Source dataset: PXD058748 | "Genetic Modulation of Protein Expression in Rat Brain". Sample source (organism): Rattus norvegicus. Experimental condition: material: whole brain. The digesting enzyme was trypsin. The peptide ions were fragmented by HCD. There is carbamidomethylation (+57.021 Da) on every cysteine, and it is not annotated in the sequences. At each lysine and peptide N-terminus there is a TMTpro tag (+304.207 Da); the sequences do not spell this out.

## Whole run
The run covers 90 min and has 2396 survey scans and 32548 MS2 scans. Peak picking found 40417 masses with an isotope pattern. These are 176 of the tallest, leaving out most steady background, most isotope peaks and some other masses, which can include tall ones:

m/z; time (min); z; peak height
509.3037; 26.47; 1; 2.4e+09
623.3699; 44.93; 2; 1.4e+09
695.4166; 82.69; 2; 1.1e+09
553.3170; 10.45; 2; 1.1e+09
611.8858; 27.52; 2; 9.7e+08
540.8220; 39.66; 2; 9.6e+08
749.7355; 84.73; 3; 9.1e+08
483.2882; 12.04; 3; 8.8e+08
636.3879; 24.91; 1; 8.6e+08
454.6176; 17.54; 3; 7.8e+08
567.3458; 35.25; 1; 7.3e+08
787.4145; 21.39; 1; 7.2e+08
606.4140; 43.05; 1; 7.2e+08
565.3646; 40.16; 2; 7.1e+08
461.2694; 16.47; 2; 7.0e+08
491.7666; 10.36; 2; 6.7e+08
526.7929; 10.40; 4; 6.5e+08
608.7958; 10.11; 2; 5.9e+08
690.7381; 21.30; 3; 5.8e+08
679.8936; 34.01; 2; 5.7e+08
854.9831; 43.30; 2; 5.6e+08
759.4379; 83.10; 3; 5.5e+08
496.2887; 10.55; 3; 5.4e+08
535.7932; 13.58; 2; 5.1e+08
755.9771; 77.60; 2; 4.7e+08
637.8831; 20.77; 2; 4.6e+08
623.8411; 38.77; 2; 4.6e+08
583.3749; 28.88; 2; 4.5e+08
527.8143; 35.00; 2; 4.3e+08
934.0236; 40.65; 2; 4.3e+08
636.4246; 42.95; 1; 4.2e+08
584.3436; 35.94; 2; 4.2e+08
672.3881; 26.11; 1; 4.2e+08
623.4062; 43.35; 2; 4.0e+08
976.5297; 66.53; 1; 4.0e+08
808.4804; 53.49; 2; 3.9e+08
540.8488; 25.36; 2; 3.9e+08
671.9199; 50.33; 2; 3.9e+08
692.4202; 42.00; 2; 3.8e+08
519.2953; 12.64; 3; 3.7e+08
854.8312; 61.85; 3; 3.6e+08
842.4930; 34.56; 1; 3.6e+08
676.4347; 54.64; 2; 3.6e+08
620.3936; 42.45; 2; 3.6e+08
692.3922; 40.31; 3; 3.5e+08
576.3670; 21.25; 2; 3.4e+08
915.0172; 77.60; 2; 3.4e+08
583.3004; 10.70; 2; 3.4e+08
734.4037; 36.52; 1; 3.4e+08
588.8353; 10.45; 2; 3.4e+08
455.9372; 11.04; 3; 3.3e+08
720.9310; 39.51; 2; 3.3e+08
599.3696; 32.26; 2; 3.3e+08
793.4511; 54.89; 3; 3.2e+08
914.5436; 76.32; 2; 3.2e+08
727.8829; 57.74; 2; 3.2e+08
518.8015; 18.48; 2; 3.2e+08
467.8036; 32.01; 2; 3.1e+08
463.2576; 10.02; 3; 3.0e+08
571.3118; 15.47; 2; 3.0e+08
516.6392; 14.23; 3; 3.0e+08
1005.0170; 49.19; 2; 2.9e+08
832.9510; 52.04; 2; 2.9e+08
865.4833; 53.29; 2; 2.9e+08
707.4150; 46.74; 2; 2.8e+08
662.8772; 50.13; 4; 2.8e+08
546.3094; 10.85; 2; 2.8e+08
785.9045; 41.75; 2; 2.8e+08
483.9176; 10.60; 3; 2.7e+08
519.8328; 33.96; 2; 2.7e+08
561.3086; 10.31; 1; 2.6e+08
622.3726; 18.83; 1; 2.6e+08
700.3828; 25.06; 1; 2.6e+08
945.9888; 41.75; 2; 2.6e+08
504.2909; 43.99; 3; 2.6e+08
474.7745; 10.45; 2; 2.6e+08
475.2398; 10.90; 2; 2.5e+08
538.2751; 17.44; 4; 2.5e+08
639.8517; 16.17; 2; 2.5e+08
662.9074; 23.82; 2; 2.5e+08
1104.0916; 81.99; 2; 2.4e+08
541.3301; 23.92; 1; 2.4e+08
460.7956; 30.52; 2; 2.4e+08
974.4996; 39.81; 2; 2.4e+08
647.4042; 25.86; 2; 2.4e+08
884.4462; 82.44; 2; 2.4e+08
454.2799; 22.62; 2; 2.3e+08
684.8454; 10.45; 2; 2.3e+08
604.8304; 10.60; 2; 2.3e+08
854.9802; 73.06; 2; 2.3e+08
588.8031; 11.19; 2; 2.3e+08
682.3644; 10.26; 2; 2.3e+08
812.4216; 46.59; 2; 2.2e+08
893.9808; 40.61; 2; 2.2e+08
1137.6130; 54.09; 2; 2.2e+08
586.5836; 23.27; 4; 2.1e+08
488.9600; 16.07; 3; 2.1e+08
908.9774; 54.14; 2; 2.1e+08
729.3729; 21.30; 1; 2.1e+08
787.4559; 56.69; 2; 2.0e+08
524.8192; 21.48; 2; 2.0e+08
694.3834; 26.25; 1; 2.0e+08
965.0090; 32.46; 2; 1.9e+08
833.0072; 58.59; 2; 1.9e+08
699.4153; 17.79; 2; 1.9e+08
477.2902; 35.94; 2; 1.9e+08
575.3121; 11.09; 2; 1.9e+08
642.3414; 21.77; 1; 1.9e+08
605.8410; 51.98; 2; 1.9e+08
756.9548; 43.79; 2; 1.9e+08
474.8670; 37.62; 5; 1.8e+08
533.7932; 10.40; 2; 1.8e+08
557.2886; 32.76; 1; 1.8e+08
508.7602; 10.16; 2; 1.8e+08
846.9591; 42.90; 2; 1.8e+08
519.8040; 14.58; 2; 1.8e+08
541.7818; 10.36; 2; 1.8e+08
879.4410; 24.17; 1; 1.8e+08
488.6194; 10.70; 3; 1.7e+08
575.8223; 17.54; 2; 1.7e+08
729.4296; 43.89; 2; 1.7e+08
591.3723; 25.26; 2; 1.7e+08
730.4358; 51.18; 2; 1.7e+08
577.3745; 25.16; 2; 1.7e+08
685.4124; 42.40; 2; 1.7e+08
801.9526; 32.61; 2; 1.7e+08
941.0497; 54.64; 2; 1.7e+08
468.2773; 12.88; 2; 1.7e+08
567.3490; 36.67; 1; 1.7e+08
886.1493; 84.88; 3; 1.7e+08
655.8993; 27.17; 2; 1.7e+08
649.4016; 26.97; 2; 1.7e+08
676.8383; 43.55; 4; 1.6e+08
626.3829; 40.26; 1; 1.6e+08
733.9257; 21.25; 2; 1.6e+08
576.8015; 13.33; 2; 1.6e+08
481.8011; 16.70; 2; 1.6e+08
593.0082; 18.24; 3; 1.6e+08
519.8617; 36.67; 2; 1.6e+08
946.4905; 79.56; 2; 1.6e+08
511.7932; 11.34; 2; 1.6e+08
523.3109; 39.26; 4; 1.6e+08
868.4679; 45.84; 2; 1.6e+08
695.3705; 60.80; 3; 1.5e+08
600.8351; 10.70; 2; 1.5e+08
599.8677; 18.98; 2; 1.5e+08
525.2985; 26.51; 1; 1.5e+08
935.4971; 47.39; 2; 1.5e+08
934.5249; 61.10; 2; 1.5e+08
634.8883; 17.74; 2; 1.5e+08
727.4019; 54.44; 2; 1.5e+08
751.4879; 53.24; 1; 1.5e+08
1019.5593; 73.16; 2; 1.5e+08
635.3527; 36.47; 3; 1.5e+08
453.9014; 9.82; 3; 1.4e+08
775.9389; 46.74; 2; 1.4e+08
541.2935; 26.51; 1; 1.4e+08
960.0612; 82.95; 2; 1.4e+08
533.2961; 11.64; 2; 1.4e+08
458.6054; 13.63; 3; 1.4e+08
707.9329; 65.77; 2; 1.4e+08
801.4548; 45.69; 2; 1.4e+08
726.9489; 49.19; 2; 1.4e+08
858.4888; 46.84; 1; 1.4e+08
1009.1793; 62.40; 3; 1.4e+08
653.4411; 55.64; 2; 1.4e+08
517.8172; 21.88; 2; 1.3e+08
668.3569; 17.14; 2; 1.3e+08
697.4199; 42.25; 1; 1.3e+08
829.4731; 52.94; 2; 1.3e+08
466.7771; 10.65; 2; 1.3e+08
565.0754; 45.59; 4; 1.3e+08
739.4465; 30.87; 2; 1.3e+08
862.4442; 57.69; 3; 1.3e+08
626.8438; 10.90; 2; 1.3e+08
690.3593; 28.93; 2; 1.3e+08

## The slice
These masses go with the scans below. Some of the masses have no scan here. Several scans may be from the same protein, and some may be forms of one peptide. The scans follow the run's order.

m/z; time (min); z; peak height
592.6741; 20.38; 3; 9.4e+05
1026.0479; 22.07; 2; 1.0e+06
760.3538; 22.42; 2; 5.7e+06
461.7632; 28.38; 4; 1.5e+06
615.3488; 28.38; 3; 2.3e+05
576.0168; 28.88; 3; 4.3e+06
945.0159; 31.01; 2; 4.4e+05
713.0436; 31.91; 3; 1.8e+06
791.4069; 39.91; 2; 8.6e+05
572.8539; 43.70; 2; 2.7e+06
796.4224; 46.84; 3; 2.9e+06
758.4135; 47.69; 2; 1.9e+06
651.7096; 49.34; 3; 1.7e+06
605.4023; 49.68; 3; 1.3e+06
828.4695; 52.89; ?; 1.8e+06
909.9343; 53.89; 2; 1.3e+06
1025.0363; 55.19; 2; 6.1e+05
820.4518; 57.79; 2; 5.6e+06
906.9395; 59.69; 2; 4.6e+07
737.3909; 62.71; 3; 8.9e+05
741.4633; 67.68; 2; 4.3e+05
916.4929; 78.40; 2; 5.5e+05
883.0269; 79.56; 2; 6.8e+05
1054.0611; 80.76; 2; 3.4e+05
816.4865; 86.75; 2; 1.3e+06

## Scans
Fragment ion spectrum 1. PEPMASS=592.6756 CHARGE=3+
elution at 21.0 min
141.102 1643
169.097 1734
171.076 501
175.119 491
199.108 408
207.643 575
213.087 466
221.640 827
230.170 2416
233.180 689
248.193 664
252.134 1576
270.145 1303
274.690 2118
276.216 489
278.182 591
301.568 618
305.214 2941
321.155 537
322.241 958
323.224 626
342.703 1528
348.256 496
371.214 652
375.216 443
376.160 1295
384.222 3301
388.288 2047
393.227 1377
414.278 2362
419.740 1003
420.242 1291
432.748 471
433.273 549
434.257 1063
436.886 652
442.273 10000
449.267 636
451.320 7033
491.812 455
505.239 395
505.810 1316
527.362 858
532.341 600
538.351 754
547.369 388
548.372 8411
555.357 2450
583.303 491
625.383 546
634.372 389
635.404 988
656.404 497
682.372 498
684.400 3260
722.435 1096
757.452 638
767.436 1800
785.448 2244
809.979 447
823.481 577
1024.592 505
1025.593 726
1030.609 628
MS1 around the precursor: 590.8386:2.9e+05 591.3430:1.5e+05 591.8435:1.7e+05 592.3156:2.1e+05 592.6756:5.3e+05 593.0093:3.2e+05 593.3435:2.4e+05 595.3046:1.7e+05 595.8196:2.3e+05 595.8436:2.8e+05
Best candidate: HIETPATSSPK 99%
Source protein: Inka box actin regulator 2 (Inka2, A0A8I6APB9)
Fragment annotation:
* 451.320 = y1 +K
* 548.372 = y2 +P
* 274.690 = y2²⁺
* 635.404 = y3 +S
* 722.435 = y4 +S
* 823.481 = y5 +T
* 442.273 = b1 +H
* 221.640 = b1²⁺
* 555.357 = b2 +I
* 278.182 = b2²⁺
* 684.400 = b3 +E
* 342.703 = b3²⁺
* 785.448 = b4 +T
* 393.227 = b4²⁺
* 767.436 = b4-H2O
* 384.222 = b4-H2O²⁺
* 432.748 = b5-H2O²⁺
* 414.278 = a1
* 527.362 = a2
* 656.404 = a3
* 757.452 = a4
* 141.102 = PA-CO internal
* 169.097 = PA internal
* 199.108 = TP internal
* 252.134 = TPA-H2O internal
* 270.145 = TPA internal
* 305.214 = whole tag

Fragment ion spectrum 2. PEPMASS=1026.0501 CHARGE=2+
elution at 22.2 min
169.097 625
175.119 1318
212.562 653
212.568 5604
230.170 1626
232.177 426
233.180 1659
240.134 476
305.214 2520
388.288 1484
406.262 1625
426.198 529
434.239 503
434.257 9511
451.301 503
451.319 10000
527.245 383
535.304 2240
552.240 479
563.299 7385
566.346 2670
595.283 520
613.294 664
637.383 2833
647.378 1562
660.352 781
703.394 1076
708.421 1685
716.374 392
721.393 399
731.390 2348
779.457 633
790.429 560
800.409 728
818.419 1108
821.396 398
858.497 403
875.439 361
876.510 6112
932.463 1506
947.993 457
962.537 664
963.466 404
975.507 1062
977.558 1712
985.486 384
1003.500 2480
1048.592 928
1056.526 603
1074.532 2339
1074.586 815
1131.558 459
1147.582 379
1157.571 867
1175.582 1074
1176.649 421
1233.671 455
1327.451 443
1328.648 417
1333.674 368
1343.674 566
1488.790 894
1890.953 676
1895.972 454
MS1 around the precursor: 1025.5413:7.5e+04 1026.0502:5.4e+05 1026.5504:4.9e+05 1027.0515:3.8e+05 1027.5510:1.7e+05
Best candidate: EEPASGGAATPAAADK 99%
Source protein: Myristoylated alanine-rich C-kinase substrate (Marcks, P30009)
Fragment annotation:
* 451.319 = y1 +K
* 566.346 = y2 +D
* 637.383 = y3 +A
* 708.421 = y4 +A
* 779.457 = y5 +A
* 876.510 = y6 +P
* 977.558 = y7 +T
* 1048.592 = y8 +A
* 1176.649 = y10 +GA
* 1233.671 = y11 +G
* 1488.790 = y14 +PAS
* 434.257 = b1 +E
* 563.299 = b2 +E
* 660.352 = b3 +P
* 731.390 = b4 +A
* 818.419 = b5 +S
* 875.439 = b6 +G
* 932.463 = b7 +G
* 1003.500 = b8 +A
* 1074.532 = b9 +A
* 1175.582 = b10 +T
* 1343.674 = b12 +PA
* 858.497 = y6-H2O
* 800.409 = b5-H2O
* 985.486 = b8-H2O
* 1056.526 = b9-H2O
* 1157.571 = b10-H2O
* 406.262 = a1
* 535.304 = a2
* 703.394 = a4
* 790.429 = a5
* 975.507 = a8
* 1147.582 = a10
* 169.097 = PA internal
* 240.134 = PAA internal
* 426.198 = PAAAD internal
* 305.214 = whole tag

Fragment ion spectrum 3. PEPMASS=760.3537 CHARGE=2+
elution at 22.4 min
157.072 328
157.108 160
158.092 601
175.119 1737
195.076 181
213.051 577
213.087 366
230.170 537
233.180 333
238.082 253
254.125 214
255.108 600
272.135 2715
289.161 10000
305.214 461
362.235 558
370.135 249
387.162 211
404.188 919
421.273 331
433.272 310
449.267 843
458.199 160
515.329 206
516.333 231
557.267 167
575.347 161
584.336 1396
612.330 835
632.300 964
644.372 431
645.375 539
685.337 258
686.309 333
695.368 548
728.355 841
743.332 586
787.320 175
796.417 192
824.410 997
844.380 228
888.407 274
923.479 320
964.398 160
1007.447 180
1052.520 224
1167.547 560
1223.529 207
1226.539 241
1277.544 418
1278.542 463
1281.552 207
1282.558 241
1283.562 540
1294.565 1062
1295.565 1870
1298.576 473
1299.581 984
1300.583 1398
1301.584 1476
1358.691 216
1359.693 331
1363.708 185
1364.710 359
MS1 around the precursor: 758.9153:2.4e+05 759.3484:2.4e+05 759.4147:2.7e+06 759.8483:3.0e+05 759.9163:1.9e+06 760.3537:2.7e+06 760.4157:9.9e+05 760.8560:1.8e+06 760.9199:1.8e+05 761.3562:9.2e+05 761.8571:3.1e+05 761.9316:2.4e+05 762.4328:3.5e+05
Best candidate: GSYM(+15.99)EVEDNR 99%
Source protein: Aquaporin-4 (Aqp4, P47863)
Fragment annotation:
* 175.119 = y1 +R
* 289.161 = y2 +N
* 404.188 = y3 +D
* 632.300 = y5 +VE
* 362.235 = b1 +G
* 449.267 = b2 +S
* 612.330 = b3 +Y
* 888.407 = b5 +M(+15.99)E
* 157.108 = y1-H2O
* 158.092 = y1-NH3
* 272.135 = y2-NH3
* 387.162 = y3-NH3
* 743.332 = y6-H2O
* 844.380 = y7-CH4SO
* 1007.447 = y8-CH4SO
* 695.368 = b4-CH4SO
* 824.410 = b5-CH4SO
* 923.479 = b6-CH4SO
* 1052.520 = b7-CH4SO
* 1167.547 = b8-CH4SO
* 421.273 = a2
* 584.336 = a3
* 728.355 = parent-CH4SO²⁺
* 305.214 = whole tag

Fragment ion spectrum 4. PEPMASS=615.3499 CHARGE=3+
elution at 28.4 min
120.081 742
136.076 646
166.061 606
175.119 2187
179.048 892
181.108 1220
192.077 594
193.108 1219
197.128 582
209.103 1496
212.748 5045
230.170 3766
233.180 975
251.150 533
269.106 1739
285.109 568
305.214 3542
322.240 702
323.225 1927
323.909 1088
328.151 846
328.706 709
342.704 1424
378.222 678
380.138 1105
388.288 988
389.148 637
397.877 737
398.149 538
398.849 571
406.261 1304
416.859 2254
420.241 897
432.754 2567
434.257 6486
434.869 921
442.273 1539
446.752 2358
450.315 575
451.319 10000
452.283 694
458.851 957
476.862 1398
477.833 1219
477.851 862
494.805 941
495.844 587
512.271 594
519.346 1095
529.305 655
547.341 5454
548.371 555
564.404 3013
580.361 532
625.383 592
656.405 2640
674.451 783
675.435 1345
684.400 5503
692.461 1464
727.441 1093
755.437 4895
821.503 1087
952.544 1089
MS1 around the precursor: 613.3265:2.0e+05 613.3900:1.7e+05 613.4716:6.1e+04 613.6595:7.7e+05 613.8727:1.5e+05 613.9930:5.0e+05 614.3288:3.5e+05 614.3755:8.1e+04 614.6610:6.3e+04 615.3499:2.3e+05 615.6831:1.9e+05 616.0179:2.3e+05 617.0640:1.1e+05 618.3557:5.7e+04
Best candidate: EIHAHMEQLK 99%
Source protein: Spectrin repeat containing nuclear envelope protein 1 (Syne1, A0ABK0LEP2)
Fragment annotation:
* 451.319 = y1 +K
* 564.404 = y2 +L
* 692.461 = y3 +Q
* 821.503 = y4 +E
* 952.544 = y5 +M
* 434.257 = b1 +E
* 547.341 = b2 +I
* 684.400 = b3 +H
* 342.704 = b3²⁺
* 755.437 = b4 +A
* 378.222 = b4²⁺
* 446.752 = b5²⁺ +H
* 512.271 = b6²⁺ +M
* 674.451 = y3-H2O
* 675.435 = y3-NH3
* 406.261 = a1
* 519.346 = a2
* 656.405 = a3
* 727.441 = a4
* 181.108 = HA-CO internal
* 209.103 = HA internal
* 251.150 = IH internal
* 269.106 = HM internal
* 380.138 = HME-H2O internal
* 389.148 = MEQ internal
* 398.149 = HME internal
* 305.214 = whole tag

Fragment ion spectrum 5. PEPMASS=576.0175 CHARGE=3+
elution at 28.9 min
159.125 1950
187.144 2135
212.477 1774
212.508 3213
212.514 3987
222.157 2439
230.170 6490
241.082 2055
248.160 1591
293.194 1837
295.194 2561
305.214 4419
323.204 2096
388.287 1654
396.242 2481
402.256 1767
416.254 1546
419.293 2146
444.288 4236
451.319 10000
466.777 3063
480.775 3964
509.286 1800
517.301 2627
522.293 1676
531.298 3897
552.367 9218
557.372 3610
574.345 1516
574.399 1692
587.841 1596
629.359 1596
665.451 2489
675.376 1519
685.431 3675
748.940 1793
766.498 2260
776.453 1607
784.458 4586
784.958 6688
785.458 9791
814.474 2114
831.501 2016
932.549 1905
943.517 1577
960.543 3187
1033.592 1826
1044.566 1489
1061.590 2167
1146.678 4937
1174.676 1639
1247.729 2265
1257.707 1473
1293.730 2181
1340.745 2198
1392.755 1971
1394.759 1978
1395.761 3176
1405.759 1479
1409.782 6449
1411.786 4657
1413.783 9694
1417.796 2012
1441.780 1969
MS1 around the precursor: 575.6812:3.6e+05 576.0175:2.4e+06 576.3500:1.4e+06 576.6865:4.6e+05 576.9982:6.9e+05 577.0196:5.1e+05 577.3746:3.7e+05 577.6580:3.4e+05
Best candidate: RLQEETLTK 99%
Source protein: KH domain-containing, RNA-binding, signal transduction-associated protein 3 (Khdrbs3, Q9JLP1)
Fragment annotation:
* 451.319 = y1 +K
* 552.367 = y2 +T
* 665.451 = y3 +L
* 766.498 = y4 +T
* 574.399 = b2 +RL
* 831.501 = b4 +QE
* 416.254 = b4²⁺
* 960.543 = b5 +E
* 480.775 = b5²⁺
* 1061.590 = b6 +T
* 531.298 = b6²⁺
* 1174.676 = b7 +L
* 587.841 = b7²⁺
* 557.372 = b2-NH3
* 685.431 = b3-NH3
* 814.474 = b4-NH3
* 943.517 = b5-NH3
* 1044.566 = b6-NH3
* 522.293 = b6-H2O²⁺
* 1257.707 = b8-H2O
* 629.359 = b8-H2O²⁺
* 932.549 = a5
* 1033.592 = a6
* 1146.678 = a7
* 305.214 = whole tag

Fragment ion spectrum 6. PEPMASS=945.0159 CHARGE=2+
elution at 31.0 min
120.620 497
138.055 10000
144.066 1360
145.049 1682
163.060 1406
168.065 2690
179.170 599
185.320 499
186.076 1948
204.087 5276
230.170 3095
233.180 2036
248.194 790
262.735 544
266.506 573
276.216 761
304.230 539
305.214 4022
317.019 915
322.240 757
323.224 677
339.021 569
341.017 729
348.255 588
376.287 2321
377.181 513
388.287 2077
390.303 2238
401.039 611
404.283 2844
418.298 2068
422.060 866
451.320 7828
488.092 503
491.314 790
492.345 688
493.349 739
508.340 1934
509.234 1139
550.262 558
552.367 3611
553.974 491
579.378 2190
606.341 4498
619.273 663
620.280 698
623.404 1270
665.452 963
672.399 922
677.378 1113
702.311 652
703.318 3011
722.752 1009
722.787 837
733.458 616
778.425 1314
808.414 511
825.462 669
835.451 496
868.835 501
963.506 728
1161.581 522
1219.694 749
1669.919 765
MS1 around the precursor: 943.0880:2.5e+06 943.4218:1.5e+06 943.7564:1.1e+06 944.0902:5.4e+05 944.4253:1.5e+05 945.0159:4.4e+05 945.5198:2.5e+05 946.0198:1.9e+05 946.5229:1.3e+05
Best candidate: VSDATGQM(+15.99)NLTK 99%
Source protein: Macrophage-capping protein (Capg, Q6AYC4)
Fragment annotation:
* 451.320 = y1 +K
* 552.367 = y2 +T
* 665.452 = y3 +L
* 404.283 = b1 +V
* 491.314 = b2 +S
* 606.341 = b3 +D
* 677.378 = b4 +A
* 778.425 = b5 +T
* 835.451 = b6 +G
* 963.506 = b7 +Q
* 1219.694 = y9-CH4SO
* 376.287 = a1
* 305.214 = whole tag

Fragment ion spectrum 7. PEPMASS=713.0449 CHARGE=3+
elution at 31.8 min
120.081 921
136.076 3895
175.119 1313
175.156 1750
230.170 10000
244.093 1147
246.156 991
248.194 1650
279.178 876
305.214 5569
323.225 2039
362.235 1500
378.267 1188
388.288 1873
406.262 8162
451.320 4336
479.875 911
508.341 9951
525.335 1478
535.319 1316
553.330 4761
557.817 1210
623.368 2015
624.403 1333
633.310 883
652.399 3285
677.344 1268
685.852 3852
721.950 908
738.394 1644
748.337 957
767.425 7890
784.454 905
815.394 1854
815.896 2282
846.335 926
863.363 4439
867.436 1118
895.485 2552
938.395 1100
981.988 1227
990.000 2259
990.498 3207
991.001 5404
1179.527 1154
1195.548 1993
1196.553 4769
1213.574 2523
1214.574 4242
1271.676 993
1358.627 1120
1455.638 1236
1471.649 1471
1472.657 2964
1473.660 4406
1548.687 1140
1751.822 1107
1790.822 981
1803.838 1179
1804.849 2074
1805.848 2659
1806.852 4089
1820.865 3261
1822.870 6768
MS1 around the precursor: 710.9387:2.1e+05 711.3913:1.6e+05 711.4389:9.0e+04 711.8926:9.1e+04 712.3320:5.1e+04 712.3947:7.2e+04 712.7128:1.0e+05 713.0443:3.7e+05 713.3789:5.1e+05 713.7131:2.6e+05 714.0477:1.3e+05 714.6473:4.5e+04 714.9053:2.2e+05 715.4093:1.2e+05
Best candidate: TFVDQYGQRDDGK 99%
Source protein: Calbindin (Calb1, P07171)
Fragment annotation:
* 451.320 = y1 +K
* 508.341 = y2 +G
* 623.368 = y3 +D
* 738.394 = y4 +D
* 685.852 = y9²⁺
* 406.262 = b1 +T
* 553.330 = b2 +F
* 652.399 = b3 +V
* 767.425 = b4 +D
* 895.485 = b5 +Q
* 815.394 = b11²⁺
* 677.344 = y9-NH3²⁺
* 535.319 = b2-H2O
* 378.267 = a1
* 525.335 = a2
* 624.403 = a3
* 120.081 = imm. F
* 136.076 = imm. Y
* 305.214 = whole tag
* 815.896 = b11²⁺ isotope

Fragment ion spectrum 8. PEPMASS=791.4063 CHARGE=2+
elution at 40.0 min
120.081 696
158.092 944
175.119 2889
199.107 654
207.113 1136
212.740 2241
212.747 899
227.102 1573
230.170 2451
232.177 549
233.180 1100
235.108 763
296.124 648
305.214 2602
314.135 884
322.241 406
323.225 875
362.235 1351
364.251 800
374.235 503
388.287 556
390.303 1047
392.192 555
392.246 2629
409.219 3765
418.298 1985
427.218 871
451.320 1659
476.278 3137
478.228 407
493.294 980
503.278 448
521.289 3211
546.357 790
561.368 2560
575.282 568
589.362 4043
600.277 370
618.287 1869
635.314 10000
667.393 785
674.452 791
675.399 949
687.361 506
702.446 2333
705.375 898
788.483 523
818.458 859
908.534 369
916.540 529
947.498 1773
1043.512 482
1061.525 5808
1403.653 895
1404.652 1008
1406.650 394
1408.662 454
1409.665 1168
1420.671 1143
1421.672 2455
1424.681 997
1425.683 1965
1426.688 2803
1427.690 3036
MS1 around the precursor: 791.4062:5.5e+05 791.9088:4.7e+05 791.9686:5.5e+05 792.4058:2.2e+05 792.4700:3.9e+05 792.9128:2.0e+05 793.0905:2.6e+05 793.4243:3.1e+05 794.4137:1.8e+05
Best candidate: SEPSLEPESFR 99%
Source protein: Palmitoyltransferase ZDHHC5 (Zdhhc5, Q2THW7)
Fragment annotation:
* 175.119 = y1 +R
* 409.219 = y3 +SF
* 635.314 = y5 +PE
* 1061.525 = y9
* 392.246 = b1 +S
* 521.289 = b2 +E
* 705.375 = b4 +PS
* 818.458 = b5 +L
* 947.498 = b6 +E
* 158.092 = y1-NH3
* 392.192 = y3-NH3
* 618.287 = y5-NH3
* 1043.512 = y9-H2O
* 503.278 = b2-H2O
* 687.361 = b4-H2O
* 364.251 = a1
* 493.294 = a2
* 296.124 = EPS-H2O internal
* 314.135 = EPS internal
* 427.218 = EPSL internal
* 120.081 = imm. F
* 305.214 = whole tag

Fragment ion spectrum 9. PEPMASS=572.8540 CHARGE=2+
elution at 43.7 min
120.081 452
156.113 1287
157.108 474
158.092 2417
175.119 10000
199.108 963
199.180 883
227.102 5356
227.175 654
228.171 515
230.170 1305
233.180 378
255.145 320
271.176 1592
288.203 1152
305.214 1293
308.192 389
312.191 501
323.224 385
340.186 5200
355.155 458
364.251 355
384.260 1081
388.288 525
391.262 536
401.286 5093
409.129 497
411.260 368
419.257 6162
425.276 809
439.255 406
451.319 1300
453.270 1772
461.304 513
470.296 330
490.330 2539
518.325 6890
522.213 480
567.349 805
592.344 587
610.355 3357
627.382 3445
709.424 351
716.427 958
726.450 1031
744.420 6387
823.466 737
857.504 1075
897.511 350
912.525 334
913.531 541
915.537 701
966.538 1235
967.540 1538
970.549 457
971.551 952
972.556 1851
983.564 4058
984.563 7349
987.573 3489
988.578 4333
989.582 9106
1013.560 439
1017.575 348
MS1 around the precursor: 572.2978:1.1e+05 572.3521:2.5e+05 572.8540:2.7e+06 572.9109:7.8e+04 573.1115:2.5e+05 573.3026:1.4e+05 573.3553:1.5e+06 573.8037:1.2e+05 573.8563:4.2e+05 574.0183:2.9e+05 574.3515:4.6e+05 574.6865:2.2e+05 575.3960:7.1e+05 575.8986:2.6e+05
Best candidate: NVPEILR 95%
Source protein: Vacuolar protein sorting 13 homolog C (Vps13c, A0A8I5ZMR7)
Fragment annotation:
* 175.119 = y1 +R
* 288.203 = y2 +L
* 401.286 = y3 +I
* 627.382 = y5 +PE
* 726.450 = y6 +V
* 419.257 = b1 +N
* 518.325 = b2 +V
* 744.420 = b4 +PE
* 857.504 = b5 +I
* 157.108 = y1-H2O
* 158.092 = y1-NH3
* 271.176 = y2-NH3
* 384.260 = y3-NH3
* 610.355 = y5-NH3
* 709.424 = y6-NH3
* 391.262 = a1
* 490.330 = a2
* 716.427 = a4
* 199.108 = PE-CO internal
* 199.180 = IL-CO internal
* 227.102 = PE internal
* 227.175 = IL internal
* 340.186 = PEI internal
* 439.255 = VPEI internal
* 453.270 = PEIL internal
* 305.214 = whole tag

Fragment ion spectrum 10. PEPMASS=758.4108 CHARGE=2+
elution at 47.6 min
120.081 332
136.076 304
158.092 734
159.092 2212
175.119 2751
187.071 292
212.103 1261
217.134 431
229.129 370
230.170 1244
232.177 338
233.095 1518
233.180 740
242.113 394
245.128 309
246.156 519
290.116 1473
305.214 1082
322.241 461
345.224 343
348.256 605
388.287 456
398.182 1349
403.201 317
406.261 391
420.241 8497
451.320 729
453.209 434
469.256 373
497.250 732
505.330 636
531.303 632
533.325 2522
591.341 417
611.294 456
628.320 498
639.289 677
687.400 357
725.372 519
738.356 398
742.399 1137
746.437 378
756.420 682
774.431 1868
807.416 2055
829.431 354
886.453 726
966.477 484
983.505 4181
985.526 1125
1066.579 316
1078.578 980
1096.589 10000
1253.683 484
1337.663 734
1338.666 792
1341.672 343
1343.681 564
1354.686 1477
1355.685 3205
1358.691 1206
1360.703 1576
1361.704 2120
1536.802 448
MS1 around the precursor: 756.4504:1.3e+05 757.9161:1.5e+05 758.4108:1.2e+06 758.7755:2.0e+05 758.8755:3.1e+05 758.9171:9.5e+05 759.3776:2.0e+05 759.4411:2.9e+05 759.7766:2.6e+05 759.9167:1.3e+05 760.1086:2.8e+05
Best candidate: DLPGSPNWVAR 90%
Source protein: Cadherin-15 (Cdh15, Q75NI5)
Fragment annotation:
* 175.119 = y1 +R
* 246.156 = y2 +A
* 345.224 = y3 +V
* 531.303 = y4 +W
* 742.399 = y6 +PN
* 829.431 = y7 +S
* 886.453 = y8 +G
* 983.505 = y9 +P
* 1096.589 = y10 +L
* 420.241 = b1 +D
* 533.325 = b2 +L
* 687.400 = b4 +PG
* 774.431 = b5 +S
* 985.526 = b7 +PN
* 158.092 = y1-NH3
* 229.129 = y2-NH3
* 628.320 = y5-NH3
* 725.372 = y6-NH3
* 966.477 = y9-NH3
* 1078.578 = y10-H2O
* 756.420 = b5-H2O
* 505.330 = a2
* 746.437 = a5
* 212.103 = PN internal
* 242.113 = PGS internal
* 398.182 = PNW internal
* 453.209 = PGSPN internal
* 497.250 = PNWV internal
* 639.289 = PGSPNW internal
* 159.092 = imm. W
* 305.214 = whole tag

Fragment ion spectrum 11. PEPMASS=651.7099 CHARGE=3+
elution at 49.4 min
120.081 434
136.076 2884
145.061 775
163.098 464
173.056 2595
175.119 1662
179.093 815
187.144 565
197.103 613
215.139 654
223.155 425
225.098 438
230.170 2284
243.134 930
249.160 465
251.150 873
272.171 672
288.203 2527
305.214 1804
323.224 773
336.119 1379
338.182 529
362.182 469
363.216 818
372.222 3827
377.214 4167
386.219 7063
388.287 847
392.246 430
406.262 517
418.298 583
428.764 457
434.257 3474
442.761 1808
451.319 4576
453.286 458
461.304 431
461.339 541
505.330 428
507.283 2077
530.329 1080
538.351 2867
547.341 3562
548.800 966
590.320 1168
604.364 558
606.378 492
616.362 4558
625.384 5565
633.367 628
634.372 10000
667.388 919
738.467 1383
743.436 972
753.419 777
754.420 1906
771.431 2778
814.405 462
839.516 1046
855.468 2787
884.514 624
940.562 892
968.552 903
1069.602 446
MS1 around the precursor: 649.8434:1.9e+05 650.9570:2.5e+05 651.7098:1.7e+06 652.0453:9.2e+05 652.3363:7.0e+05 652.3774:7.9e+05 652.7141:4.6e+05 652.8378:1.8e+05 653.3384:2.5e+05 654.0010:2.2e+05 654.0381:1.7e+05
Best candidate: ELSHLETTISSK 99%
Source protein: Tyrosine-protein phosphatase non-receptor type substrate 1 (Sirpa, P97710)
Fragment annotation:
* 451.319 = y1 +K
* 538.351 = y2 +S
* 625.384 = y3 +S
* 738.467 = y4 +I
* 839.516 = y5 +T
* 940.562 = y6 +T
* 1069.602 = y7 +E
* 434.257 = b1 +E
* 547.341 = b2 +L
* 634.372 = b3 +S
* 771.431 = b4 +H
* 386.219 = b4²⁺
* 884.514 = b5 +L
* 442.761 = b5²⁺
* 507.283 = b6²⁺ +E
* 616.362 = b3-H2O
* 753.419 = b4-H2O
* 377.214 = b4-H2O²⁺
* 548.800 = b7-H2O²⁺
* 406.262 = a1
* 606.378 = a3
* 743.436 = a4
* 187.144 = TI-CO internal
* 197.103 = SH-CO internal
* 215.139 = TI internal
* 223.155 = HL-CO internal
* 225.098 = SH internal
* 243.134 = LE internal
* 251.150 = HL internal
* 338.182 = LSH internal
* 305.214 = whole tag

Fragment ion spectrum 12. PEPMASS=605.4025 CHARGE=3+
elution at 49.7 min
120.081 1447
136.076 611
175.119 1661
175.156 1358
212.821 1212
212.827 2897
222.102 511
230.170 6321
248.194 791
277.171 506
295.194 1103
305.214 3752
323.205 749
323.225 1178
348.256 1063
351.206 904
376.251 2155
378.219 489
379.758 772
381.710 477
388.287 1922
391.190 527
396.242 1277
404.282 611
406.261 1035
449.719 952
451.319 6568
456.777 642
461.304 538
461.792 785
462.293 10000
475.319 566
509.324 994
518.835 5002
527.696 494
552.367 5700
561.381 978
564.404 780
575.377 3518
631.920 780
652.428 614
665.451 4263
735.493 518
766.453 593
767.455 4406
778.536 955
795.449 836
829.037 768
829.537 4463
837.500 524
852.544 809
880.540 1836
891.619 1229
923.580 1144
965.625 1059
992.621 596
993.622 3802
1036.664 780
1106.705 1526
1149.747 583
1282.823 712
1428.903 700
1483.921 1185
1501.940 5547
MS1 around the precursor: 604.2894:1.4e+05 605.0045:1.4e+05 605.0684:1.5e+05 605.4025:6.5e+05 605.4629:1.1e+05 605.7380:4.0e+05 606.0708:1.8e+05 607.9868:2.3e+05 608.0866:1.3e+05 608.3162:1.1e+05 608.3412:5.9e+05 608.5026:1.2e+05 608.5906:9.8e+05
Best candidate: AKDLIITK 99%
Source protein: Branched-chain-amino-acid aminotransferase, cytosolic (Bcat1, P54690)
Fragment annotation:
* 451.319 = y1 +K
* 552.367 = y2 +T
* 665.451 = y3 +I
* 778.536 = y4 +I
* 891.619 = y5 +L
* 376.251 = b1 +A
* 923.580 = b3 +KD
* 462.293 = b3²⁺
* 1036.664 = b4 +L
* 518.835 = b4²⁺
* 1149.747 = b5 +I
* 575.377 = b5²⁺
* 631.920 = b6²⁺ +I
* 348.256 = a1
* 305.214 = whole tag

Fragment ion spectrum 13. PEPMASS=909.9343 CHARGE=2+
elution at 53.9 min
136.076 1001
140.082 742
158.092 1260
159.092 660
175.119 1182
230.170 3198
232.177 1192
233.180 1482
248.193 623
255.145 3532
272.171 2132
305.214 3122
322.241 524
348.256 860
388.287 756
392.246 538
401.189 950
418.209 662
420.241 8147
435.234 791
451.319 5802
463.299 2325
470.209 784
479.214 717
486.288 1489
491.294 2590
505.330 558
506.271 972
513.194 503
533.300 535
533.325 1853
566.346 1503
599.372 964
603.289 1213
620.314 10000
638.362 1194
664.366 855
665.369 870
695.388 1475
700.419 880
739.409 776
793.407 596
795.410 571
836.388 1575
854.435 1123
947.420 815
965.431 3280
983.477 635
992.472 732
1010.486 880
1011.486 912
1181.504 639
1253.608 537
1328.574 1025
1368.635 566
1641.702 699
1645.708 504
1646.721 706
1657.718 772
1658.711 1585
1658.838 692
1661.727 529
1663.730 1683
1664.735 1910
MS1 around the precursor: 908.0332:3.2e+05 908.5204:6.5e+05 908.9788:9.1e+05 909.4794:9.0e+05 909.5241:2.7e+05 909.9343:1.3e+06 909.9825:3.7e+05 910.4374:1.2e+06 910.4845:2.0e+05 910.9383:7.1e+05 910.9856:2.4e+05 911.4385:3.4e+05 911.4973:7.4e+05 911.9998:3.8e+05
Best candidate: WFTDETDNAYPR 99%
Source protein: Calcium-activated potassium channel subunit alpha-1 (Kcnma1, F1LNC7)
Fragment annotation:
* 175.119 = y1 +R
* 272.171 = y2 +P
* 435.234 = y3 +Y
* 506.271 = y4 +A
* 620.314 = y5 +N
* 836.388 = y7 +TD
* 965.431 = y8 +E
* 1181.504 = y10 +TD
* 1328.574 = y11 +F
* 491.294 = b1 +W
* 638.362 = b2 +F
* 739.409 = b3 +T
* 854.435 = b4 +D
* 983.477 = b5 +E
* 158.092 = y1-NH3
* 255.145 = y2-NH3
* 418.209 = y3-NH3
* 603.289 = y5-NH3
* 947.420 = y8-H2O
* 463.299 = a1
* 136.076 = imm. Y
* 159.092 = imm. W
* 305.214 = whole tag

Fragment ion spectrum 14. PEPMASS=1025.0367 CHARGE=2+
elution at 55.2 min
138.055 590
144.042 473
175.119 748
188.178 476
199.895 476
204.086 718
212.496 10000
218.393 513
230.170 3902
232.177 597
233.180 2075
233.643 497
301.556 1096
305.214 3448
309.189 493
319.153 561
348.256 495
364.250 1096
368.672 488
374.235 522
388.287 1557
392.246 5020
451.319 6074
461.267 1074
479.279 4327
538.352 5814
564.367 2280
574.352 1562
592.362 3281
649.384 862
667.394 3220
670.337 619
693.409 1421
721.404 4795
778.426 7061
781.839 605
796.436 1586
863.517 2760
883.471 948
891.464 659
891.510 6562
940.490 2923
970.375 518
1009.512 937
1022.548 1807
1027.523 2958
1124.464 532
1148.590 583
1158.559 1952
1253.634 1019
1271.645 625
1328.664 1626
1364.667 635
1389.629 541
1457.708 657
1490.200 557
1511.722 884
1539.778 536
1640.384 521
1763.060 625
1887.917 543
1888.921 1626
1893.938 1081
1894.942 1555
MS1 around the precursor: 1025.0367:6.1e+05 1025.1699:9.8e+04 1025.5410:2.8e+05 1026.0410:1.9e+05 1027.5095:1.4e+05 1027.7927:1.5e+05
Best candidate: SSLEGLMSGSEESK 99%
Source protein: Spectrin repeat containing nuclear envelope protein 1 (Syne1, A0ABK0LEP2)
Fragment annotation:
* 451.319 = y1 +K
* 538.352 = y2 +S
* 667.394 = y3 +E
* 796.436 = y4 +E
* 883.471 = y5 +S
* 940.490 = y6 +G
* 1027.523 = y7 +S
* 1158.559 = y8 +M
* 1271.645 = y9 +L
* 1328.664 = y10 +G
* 1457.708 = y11 +E
* 392.246 = b1 +S
* 479.279 = b2 +S
* 592.362 = b3 +L
* 721.404 = b4 +E
* 778.426 = b5 +G
* 891.510 = b6 +L
* 1022.548 = b7 +M
* 1253.634 = b10 +SGS
* 1511.722 = b12 +EE
* 649.384 = y3-H2O
* 1009.512 = y7-H2O
* 461.267 = b2-H2O
* 574.352 = b3-H2O
* 1148.590 = b9-H2O
* 1364.667 = b11-H2O
* 364.250 = a1
* 564.367 = a3
* 693.409 = a4
* 863.517 = a6
* 305.214 = whole tag

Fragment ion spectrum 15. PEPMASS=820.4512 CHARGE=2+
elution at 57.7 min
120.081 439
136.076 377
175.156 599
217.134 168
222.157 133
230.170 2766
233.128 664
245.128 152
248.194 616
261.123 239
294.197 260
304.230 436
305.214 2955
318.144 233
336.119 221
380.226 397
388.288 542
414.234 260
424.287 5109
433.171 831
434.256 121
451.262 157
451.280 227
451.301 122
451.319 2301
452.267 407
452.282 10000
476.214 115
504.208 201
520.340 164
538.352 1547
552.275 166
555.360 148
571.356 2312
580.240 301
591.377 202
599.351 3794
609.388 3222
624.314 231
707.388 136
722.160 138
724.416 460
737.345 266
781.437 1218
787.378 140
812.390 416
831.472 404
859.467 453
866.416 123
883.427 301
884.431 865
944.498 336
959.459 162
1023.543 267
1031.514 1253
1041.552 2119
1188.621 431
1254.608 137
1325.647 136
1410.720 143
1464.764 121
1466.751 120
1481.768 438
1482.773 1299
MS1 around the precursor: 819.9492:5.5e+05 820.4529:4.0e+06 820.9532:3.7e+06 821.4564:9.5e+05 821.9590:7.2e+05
Best candidate: FFPYGDASK 99%
Source protein: Neurocalcin-delta (Ncald, Q5PQN0) (or a close relative)
Fragment annotation:
* 451.319 = y1 +K
* 538.352 = y2 +S
* 609.388 = y3 +A
* 724.416 = y4 +D
* 781.437 = y5 +G
* 944.498 = y6 +Y
* 1041.552 = y7 +P
* 1188.621 = y8 +F
* 452.282 = b1 +F
* 599.351 = b2 +F
* 859.467 = b4 +PY
* 1031.514 = b6 +GD
* 520.340 = y2-H2O
* 591.377 = y3-H2O
* 707.388 = y4-NH3
* 1023.543 = y7-H2O
* 424.287 = a1
* 571.356 = a2
* 831.472 = a4
* 217.134 = FP-CO internal
* 233.128 = PY-CO internal
* 245.128 = FP internal
* 261.123 = PY internal
* 318.144 = PYG internal
* 336.119 = YGD internal
* 433.171 = PYGD internal
* 504.208 = PYGDA internal
* 120.081 = imm. F
* 136.076 = imm. Y
* 305.214 = whole tag

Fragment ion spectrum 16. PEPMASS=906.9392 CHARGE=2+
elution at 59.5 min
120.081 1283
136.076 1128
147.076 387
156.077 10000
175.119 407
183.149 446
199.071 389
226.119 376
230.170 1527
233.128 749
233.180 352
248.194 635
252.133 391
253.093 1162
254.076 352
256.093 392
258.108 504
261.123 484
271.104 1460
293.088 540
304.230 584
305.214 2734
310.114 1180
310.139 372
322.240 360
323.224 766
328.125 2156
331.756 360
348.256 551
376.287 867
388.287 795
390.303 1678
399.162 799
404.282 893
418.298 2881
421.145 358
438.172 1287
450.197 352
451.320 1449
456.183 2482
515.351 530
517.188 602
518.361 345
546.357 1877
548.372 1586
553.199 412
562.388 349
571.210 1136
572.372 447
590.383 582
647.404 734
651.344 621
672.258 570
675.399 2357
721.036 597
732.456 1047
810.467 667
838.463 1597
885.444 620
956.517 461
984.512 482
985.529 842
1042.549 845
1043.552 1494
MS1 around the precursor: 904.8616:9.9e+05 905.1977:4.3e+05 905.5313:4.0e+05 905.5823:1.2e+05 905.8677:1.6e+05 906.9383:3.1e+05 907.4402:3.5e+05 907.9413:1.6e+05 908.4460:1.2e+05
Best candidate: LQEYFGVTDGAGDH 99%
Source protein: Inosine triphosphate pyrophosphatase (Itpa, D3ZW55)
Fragment annotation:
* 156.077 = y1 +H
* 271.104 = y2 +D
* 328.125 = y3 +G
* 399.162 = y4 +A
* 456.183 = y5 +G
* 571.210 = y6 +D
* 672.258 = y7 +T
* 418.298 = b1 +L
* 546.357 = b2 +Q
* 675.399 = b3 +E
* 838.463 = b4 +Y
* 985.529 = b5 +F
* 1042.549 = b6 +G
* 253.093 = y2-H2O
* 310.114 = y3-H2O
* 438.172 = y5-H2O
* 553.199 = y6-H2O
* 390.303 = a1
* 518.361 = a2
* 647.404 = a3
* 810.467 = a4
* 258.108 = QE internal
* 120.081 = imm. F
* 136.076 = imm. Y
* 305.214 = whole tag

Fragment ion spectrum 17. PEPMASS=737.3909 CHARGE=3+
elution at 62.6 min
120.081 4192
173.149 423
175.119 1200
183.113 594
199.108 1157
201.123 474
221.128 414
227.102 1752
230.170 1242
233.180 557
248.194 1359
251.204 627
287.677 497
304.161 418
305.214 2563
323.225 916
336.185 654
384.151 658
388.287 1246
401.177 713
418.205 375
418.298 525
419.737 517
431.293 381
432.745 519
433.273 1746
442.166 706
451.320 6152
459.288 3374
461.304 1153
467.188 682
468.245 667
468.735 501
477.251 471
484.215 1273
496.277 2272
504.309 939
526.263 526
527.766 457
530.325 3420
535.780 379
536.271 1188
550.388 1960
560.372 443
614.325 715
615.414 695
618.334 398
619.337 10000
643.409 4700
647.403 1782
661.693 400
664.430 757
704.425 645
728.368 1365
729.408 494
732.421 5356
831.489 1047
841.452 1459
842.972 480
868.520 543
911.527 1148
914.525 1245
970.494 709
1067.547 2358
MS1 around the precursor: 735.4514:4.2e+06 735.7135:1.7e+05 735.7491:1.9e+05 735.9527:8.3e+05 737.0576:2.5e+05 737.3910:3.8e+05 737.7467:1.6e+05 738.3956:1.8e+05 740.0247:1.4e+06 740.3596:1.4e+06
Best candidate: QADIVTFPEINLM(+15.99)NER 90%
Source protein: Spectrin repeat containing nuclear envelope protein 1 (Syne1, A0ABK0LEP2)
Fragment annotation:
* 175.119 = y1 +R
* 304.161 = y2 +E
* 418.205 = y3 +N
* 433.273 = b1 +Q
* 504.309 = b2 +A
* 619.337 = b3 +D
* 732.421 = b4 +I
* 831.489 = b5 +V
* 401.177 = y3-NH3
* 614.325 = y5-CH4SO
* 728.368 = y6-CH4SO
* 841.452 = y7-CH4SO
* 970.494 = y8-CH4SO
* 1067.547 = y9-CH4SO
* 914.525 = b6-H2O
* 704.425 = a4
* 120.081 = imm. F
* 305.214 = whole tag

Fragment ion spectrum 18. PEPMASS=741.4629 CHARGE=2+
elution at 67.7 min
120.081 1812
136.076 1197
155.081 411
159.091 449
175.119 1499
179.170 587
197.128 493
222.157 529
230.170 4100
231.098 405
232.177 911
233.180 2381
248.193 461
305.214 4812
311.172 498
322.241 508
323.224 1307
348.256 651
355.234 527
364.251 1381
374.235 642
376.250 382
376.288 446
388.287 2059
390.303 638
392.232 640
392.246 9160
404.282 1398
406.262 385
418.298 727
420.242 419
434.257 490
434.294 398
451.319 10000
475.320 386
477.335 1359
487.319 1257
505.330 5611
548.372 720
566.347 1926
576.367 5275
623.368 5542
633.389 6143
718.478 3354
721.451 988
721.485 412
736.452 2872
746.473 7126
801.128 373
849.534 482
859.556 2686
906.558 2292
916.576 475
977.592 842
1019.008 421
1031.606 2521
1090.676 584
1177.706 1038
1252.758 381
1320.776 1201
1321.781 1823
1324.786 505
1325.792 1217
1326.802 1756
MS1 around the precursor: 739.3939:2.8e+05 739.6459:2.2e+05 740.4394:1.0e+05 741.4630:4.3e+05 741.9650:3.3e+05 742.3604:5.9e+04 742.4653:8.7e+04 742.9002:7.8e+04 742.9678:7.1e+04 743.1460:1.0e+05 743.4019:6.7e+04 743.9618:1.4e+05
Best candidate: SLAGLLGDK 99%
Source protein: Failed axon connections homolog (Faxc, D3ZAT9)
Fragment annotation:
* 451.319 = y1 +K
* 566.347 = y2 +D
* 623.368 = y3 +G
* 736.452 = y4 +L
* 849.534 = y5 +L
* 906.558 = y6 +G
* 977.592 = y7 +A
* 1090.676 = y8 +L
* 392.246 = b1 +S
* 505.330 = b2 +L
* 576.367 = b3 +A
* 633.389 = b4 +G
* 746.473 = b5 +L
* 859.556 = b6 +L
* 916.576 = b7 +G
* 1031.606 = b8 +D
* 434.294 = y1-NH3
* 487.319 = b2-H2O
* 364.251 = a1
* 477.335 = a2
* 548.372 = a3
* 718.478 = a5
* 355.234 = LAGL internal
* 305.214 = whole tag

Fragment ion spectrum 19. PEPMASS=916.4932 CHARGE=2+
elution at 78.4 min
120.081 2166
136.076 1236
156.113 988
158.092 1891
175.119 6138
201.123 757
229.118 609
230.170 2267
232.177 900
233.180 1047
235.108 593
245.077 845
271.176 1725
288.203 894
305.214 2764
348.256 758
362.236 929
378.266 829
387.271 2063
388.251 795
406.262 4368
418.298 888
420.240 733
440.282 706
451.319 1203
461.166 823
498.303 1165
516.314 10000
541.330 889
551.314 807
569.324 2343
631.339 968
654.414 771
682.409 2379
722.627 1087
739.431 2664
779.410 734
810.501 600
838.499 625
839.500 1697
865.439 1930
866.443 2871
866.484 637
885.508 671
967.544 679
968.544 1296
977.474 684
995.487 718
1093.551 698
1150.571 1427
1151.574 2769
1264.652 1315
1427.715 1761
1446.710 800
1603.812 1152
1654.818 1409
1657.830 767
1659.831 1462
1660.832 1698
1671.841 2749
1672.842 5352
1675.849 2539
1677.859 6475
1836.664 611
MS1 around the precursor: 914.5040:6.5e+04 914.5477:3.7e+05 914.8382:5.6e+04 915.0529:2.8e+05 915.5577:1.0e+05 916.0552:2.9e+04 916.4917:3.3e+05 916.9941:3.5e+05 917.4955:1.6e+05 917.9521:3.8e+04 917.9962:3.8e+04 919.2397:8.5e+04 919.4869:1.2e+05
Best candidate: TYLGVESFDEVLR 99%
Source protein: Adhesion G protein-coupled receptor B1 (Adgrb1, C0HL12)
Fragment annotation:
* 175.119 = y1 +R
* 288.203 = y2 +L
* 387.271 = y3 +V
* 516.314 = y4 +E
* 631.339 = y5 +D
* 865.439 = y7 +SF
* 1093.551 = y9 +VE
* 1150.571 = y10 +G
* 406.262 = b1 +T
* 569.324 = b2 +Y
* 682.409 = b3 +L
* 739.431 = b4 +G
* 838.499 = b5 +V
* 967.544 = b6 +E
* 158.092 = y1-NH3
* 271.176 = y2-NH3
* 498.303 = y4-H2O
* 551.314 = b2-H2O
* 378.266 = a1
* 541.330 = a2
* 654.414 = a3
* 810.501 = a5
* 201.123 = VE-CO internal
* 229.118 = VE internal
* 235.108 = SF internal
* 245.077 = DE internal
* 120.081 = imm. F
* 136.076 = imm. Y
* 305.214 = whole tag

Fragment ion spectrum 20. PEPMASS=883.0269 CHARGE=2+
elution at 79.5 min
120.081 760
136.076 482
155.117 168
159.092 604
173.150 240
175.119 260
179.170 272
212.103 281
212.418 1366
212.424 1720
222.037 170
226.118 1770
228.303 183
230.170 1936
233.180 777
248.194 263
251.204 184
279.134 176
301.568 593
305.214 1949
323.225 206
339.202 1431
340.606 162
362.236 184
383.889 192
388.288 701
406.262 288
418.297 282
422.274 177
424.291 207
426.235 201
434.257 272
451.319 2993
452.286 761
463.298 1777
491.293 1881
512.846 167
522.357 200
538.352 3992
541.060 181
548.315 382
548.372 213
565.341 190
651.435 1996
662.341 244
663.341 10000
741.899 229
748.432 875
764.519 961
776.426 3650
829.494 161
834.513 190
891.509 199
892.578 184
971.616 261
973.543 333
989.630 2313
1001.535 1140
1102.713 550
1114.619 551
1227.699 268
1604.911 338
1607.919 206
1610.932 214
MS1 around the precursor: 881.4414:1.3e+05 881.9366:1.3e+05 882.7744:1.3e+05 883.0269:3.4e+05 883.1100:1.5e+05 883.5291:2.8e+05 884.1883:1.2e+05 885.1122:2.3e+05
Best candidate: WGDLPQIISK 99%
Source protein: Spectrin repeat containing nuclear envelope protein 1 (Syne1, A0ABK0LEP2)
Fragment annotation:
* 451.319 = y1 +K
* 538.352 = y2 +S
* 651.435 = y3 +I
* 764.519 = y4 +I
* 892.578 = y5 +Q
* 989.630 = y6 +P
* 1102.713 = y7 +L
* 491.293 = b1 +W
* 548.315 = b2 +G
* 663.341 = b3 +D
* 776.426 = b4 +L
* 1001.535 = b6 +PQ
* 1114.619 = b7 +I
* 1227.699 = b8 +I
* 971.616 = y6-H2O
* 463.298 = a1
* 748.432 = a4
* 973.543 = a6
* 226.118 = PQ internal
* 339.202 = LPQ internal
* 452.286 = LPQI internal
* 159.092 = imm. W
* 305.214 = whole tag

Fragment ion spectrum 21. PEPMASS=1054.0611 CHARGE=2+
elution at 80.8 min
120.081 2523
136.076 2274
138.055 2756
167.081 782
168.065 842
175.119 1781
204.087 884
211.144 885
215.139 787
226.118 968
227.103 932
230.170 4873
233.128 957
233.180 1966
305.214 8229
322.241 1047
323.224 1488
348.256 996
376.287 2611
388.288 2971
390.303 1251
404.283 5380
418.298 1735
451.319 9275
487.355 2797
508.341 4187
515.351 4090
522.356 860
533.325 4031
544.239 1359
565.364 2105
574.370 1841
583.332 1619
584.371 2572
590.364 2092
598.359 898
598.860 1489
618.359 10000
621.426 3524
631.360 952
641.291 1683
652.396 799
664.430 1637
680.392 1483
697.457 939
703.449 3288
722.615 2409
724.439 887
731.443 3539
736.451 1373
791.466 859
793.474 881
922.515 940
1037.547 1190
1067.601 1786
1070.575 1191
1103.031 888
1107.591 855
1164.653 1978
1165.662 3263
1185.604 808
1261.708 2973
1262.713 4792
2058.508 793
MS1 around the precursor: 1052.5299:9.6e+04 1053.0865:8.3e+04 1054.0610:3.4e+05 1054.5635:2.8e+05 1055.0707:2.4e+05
Best candidate: VEFLEDFGSDVNK 99%
Source protein: Pre-mRNA-processing factor 39 (Prpf39, D4A5S9)
Fragment annotation:
* 451.319 = y1 +K
* 565.364 = y2 +N
* 664.430 = y3 +V
* 1070.575 = y7
* 1185.604 = y8 +D
* 404.283 = b1 +V
* 533.325 = b2 +E
* 680.392 = b3 +F
* 793.474 = b4 +L
* 922.515 = b5 +E
* 1037.547 = b6 +D
* 376.287 = a1
* 652.396 = a3
* 120.081 = imm. F
* 305.214 = whole tag

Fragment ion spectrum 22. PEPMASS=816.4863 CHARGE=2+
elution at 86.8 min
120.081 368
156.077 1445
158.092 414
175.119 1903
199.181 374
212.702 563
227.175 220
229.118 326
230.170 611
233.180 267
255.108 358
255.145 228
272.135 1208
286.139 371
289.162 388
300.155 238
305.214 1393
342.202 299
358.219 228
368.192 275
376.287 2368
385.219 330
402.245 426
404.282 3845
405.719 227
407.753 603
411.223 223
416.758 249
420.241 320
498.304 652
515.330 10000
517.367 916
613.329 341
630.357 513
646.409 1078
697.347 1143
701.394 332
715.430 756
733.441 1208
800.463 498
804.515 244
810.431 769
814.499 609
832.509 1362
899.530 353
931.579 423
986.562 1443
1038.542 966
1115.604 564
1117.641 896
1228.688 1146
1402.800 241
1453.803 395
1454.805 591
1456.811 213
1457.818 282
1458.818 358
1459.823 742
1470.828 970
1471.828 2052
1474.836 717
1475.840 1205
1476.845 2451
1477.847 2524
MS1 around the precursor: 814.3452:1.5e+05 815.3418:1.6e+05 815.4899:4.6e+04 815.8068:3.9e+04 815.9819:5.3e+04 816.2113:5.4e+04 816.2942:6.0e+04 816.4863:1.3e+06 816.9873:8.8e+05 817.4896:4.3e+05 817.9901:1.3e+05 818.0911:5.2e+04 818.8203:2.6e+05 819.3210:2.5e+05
Best candidate: VLESVVADLLNR 99%
Source protein: Vacuolar protein sorting 13 homolog C (Vps13c, A0A8I5ZMR7)
Fragment annotation:
* 175.119 = y1 +R
* 289.162 = y2 +N
* 402.245 = y3 +L
* 515.330 = y4 +L
* 630.357 = y5 +D
* 701.394 = y6 +A
* 800.463 = y7 +V
* 899.530 = y8 +V
* 986.562 = y9 +S
* 1115.604 = y10 +E
* 1228.688 = y11 +L
* 404.282 = b1 +V
* 517.367 = b2 +L
* 646.409 = b3 +E
* 733.441 = b4 +S
* 832.509 = b5 +V
* 931.579 = b6 +V
* 1117.641 = b8 +AD
* 158.092 = y1-NH3
* 272.135 = y2-NH3
* 385.219 = y3-NH3
* 498.304 = y4-NH3
* 613.329 = y5-NH3
* 715.430 = b4-H2O
* 814.499 = b5-H2O
* 376.287 = a1
* 804.515 = a5
* 199.181 = LL-CO internal
* 227.175 = LL internal
* 229.118 = DL internal
* 286.139 = VAD internal
* 300.155 = ADL internal
* 342.202 = DLL internal
* 305.214 = whole tag

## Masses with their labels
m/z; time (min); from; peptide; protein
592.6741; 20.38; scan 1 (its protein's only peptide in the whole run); HIETPATSSPK; Inka2 (rests on one peptide)
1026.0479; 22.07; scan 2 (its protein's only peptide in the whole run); EEPASGGAATPAAADK; Marcks (rests on one peptide)
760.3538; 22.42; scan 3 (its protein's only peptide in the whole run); GSYM(+15.99)EVEDNR; Aqp4 (rests on one peptide)
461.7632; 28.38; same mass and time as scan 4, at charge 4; EIHAHMEQLK; Syne1
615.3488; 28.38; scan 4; EIHAHMEQLK; Syne1
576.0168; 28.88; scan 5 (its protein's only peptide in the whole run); RLQEETLTK; Khdrbs3 (rests on one peptide)
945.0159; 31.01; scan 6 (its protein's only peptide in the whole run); VSDATGQM(+15.99)NLTK; Capg (rests on one peptide)
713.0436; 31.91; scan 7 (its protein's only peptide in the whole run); TFVDQYGQRDDGK; Calb1 (rests on one peptide)
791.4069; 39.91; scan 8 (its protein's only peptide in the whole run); SEPSLEPESFR; Zdhhc5 (rests on one peptide)
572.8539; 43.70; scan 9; NVPEILR; Vps13c
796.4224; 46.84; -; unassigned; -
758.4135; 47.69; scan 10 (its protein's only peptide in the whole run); DLPGSPNWVAR; Cdh15 (rests on one peptide)
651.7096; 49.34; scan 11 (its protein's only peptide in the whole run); ELSHLETTISSK; Sirpa (rests on one peptide)
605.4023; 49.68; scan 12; AKDLIITK; Bcat1
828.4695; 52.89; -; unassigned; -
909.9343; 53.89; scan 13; WFTDETDNAYPR; Kcnma1
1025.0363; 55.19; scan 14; SSLEGLMSGSEESK; Syne1
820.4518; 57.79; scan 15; FFPYGDASK; Ncald (or a close relative)
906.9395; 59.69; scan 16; LQEYFGVTDGAGDH; Itpa
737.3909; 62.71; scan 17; QADIVTFPEINLM(+15.99)NER; Syne1
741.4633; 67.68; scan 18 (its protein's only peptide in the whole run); SLAGLLGDK; Faxc (rests on one peptide)
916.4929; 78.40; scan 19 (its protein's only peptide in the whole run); TYLGVESFDEVLR; Adgrb1 (rests on one peptide)
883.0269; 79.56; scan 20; WGDLPQIISK; Syne1
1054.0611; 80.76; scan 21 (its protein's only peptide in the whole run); VEFLEDFGSDVNK; Prpf39 (rests on one peptide)
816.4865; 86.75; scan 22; VLESVVADLLNR; Vps13c

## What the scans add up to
- Scans 4, 14, 17 and 20: 4 peptides of Spectrin repeat containing nuclear envelope protein 1 (Syne1, A0ABK0LEP2). These scans cover residues 1233-1246, 1734-1743, 3777-3786 and 4568-4583 of its 8820 residues.
- Scans 9 and 22: 2 peptides of Vacuolar protein sorting 13 homolog C (Vps13c, A0A8I5ZMR7). These scans cover residues 2-13 and 524-530 of its 3718 residues.